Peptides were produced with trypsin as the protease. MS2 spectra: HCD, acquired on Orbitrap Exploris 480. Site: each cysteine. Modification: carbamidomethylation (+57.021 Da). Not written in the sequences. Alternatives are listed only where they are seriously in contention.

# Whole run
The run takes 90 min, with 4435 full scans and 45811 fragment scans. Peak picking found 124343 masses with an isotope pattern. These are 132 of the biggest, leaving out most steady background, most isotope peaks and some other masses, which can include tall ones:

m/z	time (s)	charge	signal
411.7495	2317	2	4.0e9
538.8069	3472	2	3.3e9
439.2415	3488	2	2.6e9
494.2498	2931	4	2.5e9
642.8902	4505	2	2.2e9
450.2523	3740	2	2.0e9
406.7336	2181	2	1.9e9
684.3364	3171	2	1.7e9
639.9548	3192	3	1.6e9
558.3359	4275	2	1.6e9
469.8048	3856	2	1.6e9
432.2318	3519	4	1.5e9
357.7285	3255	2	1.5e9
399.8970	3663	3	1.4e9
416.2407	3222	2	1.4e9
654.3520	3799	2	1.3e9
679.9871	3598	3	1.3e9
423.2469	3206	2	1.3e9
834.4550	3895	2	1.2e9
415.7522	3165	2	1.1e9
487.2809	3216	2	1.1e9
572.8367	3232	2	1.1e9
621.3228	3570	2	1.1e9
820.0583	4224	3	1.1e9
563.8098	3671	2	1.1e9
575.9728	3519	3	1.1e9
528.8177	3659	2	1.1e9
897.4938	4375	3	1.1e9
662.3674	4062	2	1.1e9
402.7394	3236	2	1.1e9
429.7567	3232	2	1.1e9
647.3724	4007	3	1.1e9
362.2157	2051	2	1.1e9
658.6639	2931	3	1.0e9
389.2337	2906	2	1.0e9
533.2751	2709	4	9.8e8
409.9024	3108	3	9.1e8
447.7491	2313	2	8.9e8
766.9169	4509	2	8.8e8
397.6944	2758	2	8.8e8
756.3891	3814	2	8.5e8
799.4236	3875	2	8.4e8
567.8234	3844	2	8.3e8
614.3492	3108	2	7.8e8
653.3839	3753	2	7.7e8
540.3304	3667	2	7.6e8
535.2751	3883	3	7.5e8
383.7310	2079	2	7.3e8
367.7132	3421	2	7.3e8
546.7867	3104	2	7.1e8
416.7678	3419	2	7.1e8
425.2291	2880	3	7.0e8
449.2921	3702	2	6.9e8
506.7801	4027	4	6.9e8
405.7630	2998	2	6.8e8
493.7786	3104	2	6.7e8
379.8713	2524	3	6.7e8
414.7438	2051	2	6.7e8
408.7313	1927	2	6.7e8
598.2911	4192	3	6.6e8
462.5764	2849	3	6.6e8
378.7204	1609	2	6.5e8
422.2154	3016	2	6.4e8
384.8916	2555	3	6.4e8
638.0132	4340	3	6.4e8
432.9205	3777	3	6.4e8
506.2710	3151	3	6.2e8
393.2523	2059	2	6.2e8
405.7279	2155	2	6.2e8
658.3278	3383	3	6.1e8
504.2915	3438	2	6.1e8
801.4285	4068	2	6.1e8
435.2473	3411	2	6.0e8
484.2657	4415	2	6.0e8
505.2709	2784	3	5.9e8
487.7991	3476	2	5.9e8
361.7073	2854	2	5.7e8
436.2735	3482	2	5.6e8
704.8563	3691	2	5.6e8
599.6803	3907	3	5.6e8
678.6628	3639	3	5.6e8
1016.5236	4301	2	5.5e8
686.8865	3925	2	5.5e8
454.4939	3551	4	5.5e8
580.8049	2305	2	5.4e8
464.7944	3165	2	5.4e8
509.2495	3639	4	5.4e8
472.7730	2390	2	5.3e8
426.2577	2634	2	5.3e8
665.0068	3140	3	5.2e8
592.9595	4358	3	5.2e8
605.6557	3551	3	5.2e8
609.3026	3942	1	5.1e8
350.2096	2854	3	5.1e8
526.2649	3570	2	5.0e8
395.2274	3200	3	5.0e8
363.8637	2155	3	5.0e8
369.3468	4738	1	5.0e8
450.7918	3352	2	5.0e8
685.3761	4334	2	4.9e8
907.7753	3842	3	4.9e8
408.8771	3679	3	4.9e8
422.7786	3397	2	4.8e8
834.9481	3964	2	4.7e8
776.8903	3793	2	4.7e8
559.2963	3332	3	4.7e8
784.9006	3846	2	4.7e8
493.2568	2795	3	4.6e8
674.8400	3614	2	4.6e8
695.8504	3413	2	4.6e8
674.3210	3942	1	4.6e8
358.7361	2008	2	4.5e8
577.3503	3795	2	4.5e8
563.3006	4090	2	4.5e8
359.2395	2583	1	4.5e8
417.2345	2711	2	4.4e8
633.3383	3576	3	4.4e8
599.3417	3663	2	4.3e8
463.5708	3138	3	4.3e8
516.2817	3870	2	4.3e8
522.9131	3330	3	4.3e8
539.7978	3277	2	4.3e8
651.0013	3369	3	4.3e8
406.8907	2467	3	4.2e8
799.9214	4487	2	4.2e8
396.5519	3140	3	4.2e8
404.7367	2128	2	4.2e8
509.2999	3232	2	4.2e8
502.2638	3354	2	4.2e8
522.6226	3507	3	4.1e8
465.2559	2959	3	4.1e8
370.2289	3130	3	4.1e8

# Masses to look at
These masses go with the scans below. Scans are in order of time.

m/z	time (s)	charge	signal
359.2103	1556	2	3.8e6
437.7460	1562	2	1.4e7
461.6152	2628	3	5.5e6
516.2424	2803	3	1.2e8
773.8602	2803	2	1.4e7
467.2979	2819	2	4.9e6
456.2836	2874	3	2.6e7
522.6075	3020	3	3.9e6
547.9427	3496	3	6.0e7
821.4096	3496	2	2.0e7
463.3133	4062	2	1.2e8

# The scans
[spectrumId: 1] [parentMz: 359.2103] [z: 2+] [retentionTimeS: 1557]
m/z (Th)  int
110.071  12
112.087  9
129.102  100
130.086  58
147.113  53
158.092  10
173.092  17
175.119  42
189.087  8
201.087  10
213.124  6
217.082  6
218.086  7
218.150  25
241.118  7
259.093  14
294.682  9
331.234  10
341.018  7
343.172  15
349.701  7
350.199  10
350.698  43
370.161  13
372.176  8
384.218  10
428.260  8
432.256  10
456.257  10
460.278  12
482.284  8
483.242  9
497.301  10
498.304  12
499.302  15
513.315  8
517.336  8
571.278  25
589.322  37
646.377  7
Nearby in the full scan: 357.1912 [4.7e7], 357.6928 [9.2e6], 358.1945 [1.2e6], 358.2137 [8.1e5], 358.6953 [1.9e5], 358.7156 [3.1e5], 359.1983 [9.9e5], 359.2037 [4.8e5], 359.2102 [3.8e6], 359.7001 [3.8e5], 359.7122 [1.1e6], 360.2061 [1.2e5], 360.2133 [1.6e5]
Potential peptides:
- ASVELAK, 0.98
Identified fragments: 147.113: y1; 218.150: y2; 331.234: y3; 460.278: y4; 646.377: y6; 129.102: y1-H2O; 130.086: y1-NH3; 350.698: precursor-NH3 2+

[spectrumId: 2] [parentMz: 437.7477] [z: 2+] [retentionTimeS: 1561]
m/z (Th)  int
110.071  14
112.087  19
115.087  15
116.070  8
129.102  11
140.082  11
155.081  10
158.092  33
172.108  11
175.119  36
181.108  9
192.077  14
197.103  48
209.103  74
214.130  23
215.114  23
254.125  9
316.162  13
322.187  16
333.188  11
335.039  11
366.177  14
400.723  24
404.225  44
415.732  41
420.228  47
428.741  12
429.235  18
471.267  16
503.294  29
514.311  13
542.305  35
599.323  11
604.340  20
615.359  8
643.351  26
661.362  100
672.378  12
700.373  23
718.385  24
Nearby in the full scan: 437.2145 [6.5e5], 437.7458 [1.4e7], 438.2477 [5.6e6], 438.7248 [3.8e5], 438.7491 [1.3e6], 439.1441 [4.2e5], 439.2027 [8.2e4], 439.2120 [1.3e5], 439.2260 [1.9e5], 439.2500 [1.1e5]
Potential peptides:
- GRGTVATGR, 0.99
Identified fragments: 175.119: y1; 333.188: y3; 404.225: y4; 503.294: y5; 604.340: y6; 661.362: y7; 214.130: b2; 471.267: b5; 542.305: b6; 643.351: b7; 700.373: b8; 158.092: y1-NH3; 215.114: y2-NH3; 316.162: y3-NH3; 400.723: y8-NH3 2+; 197.103: b2-NH3; 254.125: b3-NH3; 514.311: a6; 615.359: a7; 672.378: a8; 428.741: precursor-H2O 2+; 429.235: precursor-NH3 2+; 112.087: immonium R-NH3

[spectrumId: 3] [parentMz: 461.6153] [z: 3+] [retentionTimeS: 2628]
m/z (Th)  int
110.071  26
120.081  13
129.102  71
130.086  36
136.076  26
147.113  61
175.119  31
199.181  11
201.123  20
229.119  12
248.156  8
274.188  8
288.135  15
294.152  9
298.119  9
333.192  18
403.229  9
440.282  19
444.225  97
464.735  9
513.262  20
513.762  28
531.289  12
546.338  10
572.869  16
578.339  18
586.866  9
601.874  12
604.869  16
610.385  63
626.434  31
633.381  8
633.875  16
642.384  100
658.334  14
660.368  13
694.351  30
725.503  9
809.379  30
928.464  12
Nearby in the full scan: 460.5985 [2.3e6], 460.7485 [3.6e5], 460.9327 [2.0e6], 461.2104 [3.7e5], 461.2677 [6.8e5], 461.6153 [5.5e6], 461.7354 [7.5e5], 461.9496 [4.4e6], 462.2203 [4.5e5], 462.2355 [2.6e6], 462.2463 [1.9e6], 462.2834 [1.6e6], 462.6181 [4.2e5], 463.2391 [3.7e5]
Potential peptides:
- VSRPM(ox)AVIRPLK, 0.90
Identified fragments: 147.113: y1; 626.434: y5; 725.503: y6; 642.384: y11 2+; 294.152: b5 2+; 658.334: b6; 129.102: y1-H2O; 130.086: y1-NH3; 610.385: y11-CH4SO 2+; 633.381: y11-H2O 2+; 633.875: y11-NH3 2+; 440.282: precursor-CH4SO 3+

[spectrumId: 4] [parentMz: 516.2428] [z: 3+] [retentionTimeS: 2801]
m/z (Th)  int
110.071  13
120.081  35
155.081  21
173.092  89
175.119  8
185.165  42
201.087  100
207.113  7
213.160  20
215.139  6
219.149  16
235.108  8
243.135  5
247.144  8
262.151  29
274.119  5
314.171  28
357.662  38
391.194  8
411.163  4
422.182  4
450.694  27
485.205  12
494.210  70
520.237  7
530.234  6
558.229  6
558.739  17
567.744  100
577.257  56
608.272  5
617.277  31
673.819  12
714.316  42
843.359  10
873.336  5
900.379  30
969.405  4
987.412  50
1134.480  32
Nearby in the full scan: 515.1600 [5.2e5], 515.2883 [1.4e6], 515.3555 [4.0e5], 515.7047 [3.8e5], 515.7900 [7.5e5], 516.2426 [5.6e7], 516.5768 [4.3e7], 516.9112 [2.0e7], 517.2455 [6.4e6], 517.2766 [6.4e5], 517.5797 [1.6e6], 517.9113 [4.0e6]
Potential peptides:
- AELVFSGEHGEESR, 0.99
Identified fragments: 175.119: y1; 262.151: y2; 391.194: y3; 520.237: y4; 577.257: y5; 714.316: y6; 357.662: y6 2+; 843.359: y7; 422.182: y7 2+; 900.379: y8; 450.694: y8 2+; 987.412: y9; 494.210: y9 2+; 1134.480: y10; 567.744: y10 2+; 617.277: y11 2+; 673.819: y12 2+; 201.087: b2; 314.171: b3; 969.405: y9-H2O; 485.205: y9-H2O 2+; 558.739: y10-H2O 2+; 608.272: y11-H2O 2+; 173.092: a2; 185.165: internal LV-CO; 207.113: internal FS-CO; 213.160: internal LV; 215.139: internal EL-CO; 219.149: internal VF-CO; 235.108: internal FS; 243.135: internal EL; 247.144: internal VF; 411.163: internal SGEH; 110.071: immonium H; 120.081: immonium F

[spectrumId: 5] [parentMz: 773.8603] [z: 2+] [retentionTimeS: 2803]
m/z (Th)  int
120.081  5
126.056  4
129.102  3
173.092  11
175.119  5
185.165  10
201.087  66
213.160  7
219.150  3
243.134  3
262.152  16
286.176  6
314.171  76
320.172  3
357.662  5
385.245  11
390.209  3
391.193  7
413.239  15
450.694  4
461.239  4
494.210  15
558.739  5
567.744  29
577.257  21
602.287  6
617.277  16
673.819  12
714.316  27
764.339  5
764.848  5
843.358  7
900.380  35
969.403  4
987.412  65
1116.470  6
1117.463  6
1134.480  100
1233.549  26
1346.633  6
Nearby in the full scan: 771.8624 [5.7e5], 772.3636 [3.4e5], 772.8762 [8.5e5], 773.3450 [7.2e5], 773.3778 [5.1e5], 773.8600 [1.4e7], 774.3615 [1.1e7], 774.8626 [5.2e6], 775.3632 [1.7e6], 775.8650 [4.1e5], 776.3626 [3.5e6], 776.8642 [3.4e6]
The same neutral mass as scan 4, in a different charge state and at about the same time. Shared peaks include scan 4's y8, y8 2+, y9, y9 2+, y10, y10 2+, y11 2+ and y12 2+.
Potential peptides:
- AELVFSGEHGEESR, 0.99
Identified fragments: 175.119: y1; 262.152: y2; 391.193: y3; 577.257: y5; 714.316: y6; 843.358: y7; 900.380: y8; 450.694: y8 2+; 987.412: y9; 494.210: y9 2+; 1134.480: y10; 567.744: y10 2+; 1233.549: y11; 617.277: y11 2+; 1346.633: y12; 673.819: y12 2+; 201.087: b2; 314.171: b3; 413.239: b4; 969.403: y9-H2O; 1116.470: y10-H2O; 1117.463: y10-NH3; 558.739: y10-H2O 2+; 173.092: a2; 286.176: a3; 385.245: a4; 764.848: precursor-H2O 2+; 185.165: internal LV-CO; 213.160: internal LV; 243.134: internal EL; 120.081: immonium F

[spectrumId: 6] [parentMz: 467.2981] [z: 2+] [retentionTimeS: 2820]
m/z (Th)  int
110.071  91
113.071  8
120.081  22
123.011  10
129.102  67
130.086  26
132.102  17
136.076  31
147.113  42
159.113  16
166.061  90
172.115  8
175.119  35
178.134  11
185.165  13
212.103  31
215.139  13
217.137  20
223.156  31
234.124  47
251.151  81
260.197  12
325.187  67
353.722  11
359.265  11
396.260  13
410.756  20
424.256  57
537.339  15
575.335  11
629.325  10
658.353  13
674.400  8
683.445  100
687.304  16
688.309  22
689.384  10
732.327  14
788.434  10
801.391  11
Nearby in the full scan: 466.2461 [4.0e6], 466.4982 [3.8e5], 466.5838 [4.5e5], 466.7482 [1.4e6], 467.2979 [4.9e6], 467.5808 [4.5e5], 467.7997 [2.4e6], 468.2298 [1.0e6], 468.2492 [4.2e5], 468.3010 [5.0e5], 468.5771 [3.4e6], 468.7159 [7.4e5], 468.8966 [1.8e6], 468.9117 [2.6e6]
Potential peptides:
- IHPNIVIK, 0.99
Identified fragments: 147.113: y1; 260.197: y2; 359.265: y3; 683.445: y6; 410.756: y7 2+; 251.151: b2; 575.335: b5; 674.400: b6; 129.102: y1-H2O; 130.086: y1-NH3; 223.156: a2; 325.187: internal PNI; 424.256: internal PNIV; 537.339: internal PNIVI; 110.071: immonium H

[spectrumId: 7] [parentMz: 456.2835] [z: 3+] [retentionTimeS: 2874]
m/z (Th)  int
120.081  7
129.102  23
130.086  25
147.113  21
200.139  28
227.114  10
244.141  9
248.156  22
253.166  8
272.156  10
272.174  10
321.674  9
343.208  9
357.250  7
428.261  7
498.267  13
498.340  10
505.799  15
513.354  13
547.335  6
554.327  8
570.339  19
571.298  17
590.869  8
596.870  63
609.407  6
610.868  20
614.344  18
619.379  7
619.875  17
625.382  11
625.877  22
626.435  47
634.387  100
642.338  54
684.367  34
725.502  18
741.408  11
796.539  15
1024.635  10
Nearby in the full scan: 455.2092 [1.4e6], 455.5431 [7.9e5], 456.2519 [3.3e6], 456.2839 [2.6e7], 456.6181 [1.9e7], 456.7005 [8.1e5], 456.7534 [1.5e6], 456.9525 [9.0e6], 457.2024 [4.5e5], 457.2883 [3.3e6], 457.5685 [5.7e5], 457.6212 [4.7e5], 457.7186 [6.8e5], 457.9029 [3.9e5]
Compared with scan 3, this peptide measures about 16.00 Da lighter. The peaks in common include that scan's y1, y5 and y6. Moved by the same mass, divided by the ion's charge: scan 3's b6 to 642.338, y11 2+ to 634.387.
Potential peptides:
- VSRPMAVIRPLK, 0.99
Identified fragments: 147.113: y1; 357.250: y3; 513.354: y4; 626.435: y5; 725.502: y6; 796.539: y7; 1024.635: y9; 590.869: y10 2+; 634.387: y11 2+; 343.208: b3; 571.298: b5; 642.338: b6; 321.674: b6 2+; 741.408: b7; 505.799: b9 2+; 554.327: b10 2+; 610.868: b11 2+; 129.102: y1-H2O; 130.086: y1-NH3; 609.407: y5-NH3; 625.382: y11-H2O 2+; 625.877: y11-NH3 2+; 614.344: a6; 244.141: internal SR

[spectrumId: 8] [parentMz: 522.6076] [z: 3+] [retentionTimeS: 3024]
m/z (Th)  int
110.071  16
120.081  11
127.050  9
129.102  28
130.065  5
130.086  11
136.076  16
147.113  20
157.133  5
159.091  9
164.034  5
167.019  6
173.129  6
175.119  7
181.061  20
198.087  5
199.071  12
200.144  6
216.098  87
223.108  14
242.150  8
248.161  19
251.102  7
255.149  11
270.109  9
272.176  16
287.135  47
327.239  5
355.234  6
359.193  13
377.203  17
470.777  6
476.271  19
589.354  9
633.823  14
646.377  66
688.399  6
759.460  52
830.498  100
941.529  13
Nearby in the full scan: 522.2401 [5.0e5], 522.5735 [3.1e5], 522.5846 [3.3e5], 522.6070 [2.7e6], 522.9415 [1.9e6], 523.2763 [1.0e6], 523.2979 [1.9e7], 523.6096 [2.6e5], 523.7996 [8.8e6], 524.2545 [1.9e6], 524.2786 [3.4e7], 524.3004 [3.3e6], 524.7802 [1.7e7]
Potential peptides:
- WLPGTDHAGIATQAK, 0.60
Identified fragments: 147.113: y1; 688.399: y7; 633.823: y13 2+; 129.102: y1-H2O; 130.086: y1-NH3; 272.176: a2; 110.071: immonium H; 159.091: immonium W

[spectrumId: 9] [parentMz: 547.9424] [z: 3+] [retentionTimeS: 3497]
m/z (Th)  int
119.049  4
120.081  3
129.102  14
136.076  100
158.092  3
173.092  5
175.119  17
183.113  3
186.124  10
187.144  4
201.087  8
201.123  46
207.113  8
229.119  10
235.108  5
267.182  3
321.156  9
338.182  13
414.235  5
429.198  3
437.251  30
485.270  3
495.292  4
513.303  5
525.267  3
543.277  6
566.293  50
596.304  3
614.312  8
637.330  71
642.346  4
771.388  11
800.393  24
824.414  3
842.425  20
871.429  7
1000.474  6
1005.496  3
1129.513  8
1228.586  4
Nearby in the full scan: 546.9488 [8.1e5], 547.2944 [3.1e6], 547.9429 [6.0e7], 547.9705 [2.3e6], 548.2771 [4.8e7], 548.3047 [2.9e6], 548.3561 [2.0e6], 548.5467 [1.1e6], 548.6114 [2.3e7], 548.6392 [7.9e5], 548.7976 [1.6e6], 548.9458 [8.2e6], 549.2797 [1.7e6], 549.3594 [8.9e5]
Potential peptides:
- DLGKVEEAYAEVYR, 0.99
Identified fragments: 175.119: y1; 338.182: y2; 437.251: y3; 566.293: y4; 637.330: y5; 800.393: y6; 871.429: y7; 1000.474: y8; 1129.513: y9; 1228.586: y10; 229.119: b2; 414.235: b4; 513.303: b5; 642.346: b6; 771.388: b7; 842.425: b8; 1005.496: b9; 158.092: y1-NH3; 321.156: y2-NH3; 495.292: b5-H2O; 824.414: b8-H2O; 201.123: a2; 173.092: internal EA-CO; 186.124: internal GK; 201.087: internal EA; 207.113: internal AY-CO; 235.108: internal AY; 429.198: internal VEEA; 136.076: immonium Y

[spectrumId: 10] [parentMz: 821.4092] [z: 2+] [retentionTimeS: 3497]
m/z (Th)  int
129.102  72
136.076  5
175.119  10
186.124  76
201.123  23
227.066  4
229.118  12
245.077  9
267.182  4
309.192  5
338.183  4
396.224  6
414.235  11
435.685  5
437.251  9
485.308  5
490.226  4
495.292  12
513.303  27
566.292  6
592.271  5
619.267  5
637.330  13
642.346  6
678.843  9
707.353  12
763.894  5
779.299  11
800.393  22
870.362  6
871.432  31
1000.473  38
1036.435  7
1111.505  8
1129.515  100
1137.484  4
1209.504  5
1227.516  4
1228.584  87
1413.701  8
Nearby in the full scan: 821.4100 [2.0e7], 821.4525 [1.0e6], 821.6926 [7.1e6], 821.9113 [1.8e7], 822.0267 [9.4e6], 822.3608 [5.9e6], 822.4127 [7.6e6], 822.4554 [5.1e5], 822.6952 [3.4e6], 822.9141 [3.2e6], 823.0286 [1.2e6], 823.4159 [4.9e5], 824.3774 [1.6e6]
Same neutral mass as scan 9, in a different charge state and at about the same time. Shared peaks include scan 9's y3, y4, y5, y6, y7, y8, y9 and y10.
Potential peptides:
- DLGKVEEAYAEVYR, 0.99
Identified fragments: 175.119: y1; 338.183: y2; 437.251: y3; 566.292: y4; 637.330: y5; 800.393: y6; 871.432: y7; 1000.473: y8; 1129.515: y9; 1228.584: y10; 678.843: y11 2+; 1413.701: y12; 707.353: y12 2+; 763.894: y13 2+; 229.118: b2; 414.235: b4; 513.303: b5; 642.346: b6; 1111.505: y9-H2O; 396.224: b4-H2O; 495.292: b5-H2O; 201.123: a2; 485.308: a5; 186.124: internal GK; 136.076: immonium Y
Further peaks fit a co-eluting peptide: EDLPEDHIYDVTGSLCENNDK, 3+, precursor 821.69. Ions: 245.077: b2; 490.226: y4; 619.267: y5; 779.299: y6; 1036.435: y9; 1137.484: y10; 1227.516: b10

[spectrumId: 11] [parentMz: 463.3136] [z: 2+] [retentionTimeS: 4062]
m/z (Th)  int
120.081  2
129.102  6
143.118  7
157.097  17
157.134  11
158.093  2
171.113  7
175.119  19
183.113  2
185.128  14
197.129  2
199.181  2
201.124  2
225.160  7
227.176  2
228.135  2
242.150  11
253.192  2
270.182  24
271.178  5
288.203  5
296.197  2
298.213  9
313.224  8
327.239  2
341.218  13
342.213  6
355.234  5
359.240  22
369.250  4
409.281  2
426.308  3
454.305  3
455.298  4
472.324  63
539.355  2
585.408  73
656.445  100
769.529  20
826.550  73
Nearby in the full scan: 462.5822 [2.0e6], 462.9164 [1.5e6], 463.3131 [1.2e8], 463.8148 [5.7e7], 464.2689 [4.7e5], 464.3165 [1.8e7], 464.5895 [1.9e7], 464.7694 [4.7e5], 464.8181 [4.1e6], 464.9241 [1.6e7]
Potential peptides:
- VGLAILAIR, 0.99
Identified fragments: 175.119: y1; 288.203: y2; 359.240: y3; 472.324: y4; 585.408: y5; 656.445: y6; 769.529: y7; 826.550: y8; 157.097: b2; 270.182: b3; 341.218: b4; 454.305: b5; 158.093: y1-NH3; 271.178: y2-NH3; 342.213: y3-NH3; 455.298: y4-NH3; 129.102: a2; 313.224: a4; 426.308: a5; 143.118: internal GL-CO; 157.134: internal LA-CO; 171.113: internal GL; 185.128: internal LA; 199.181: internal IL-CO; 227.176: internal IL; 242.150: internal GLA; 298.213: internal LAI; 355.234: internal GLAI; 369.250: internal AILA

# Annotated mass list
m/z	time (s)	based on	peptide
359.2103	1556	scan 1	ASVELAK
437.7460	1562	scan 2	GRGTVATGR
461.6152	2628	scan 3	VSRPM(ox)AVIRPLK
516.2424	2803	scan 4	AELVFSGEHGEESR
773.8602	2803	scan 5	AELVFSGEHGEESR
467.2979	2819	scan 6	IHPNIVIK
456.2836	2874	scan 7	VSRPMAVIRPLK
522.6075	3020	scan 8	WLPGTDHAGIATQAK (uncertain)
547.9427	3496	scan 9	DLGKVEEAYAEVYR
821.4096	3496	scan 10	DLGKVEEAYAEVYR
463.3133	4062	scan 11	VGLAILAIR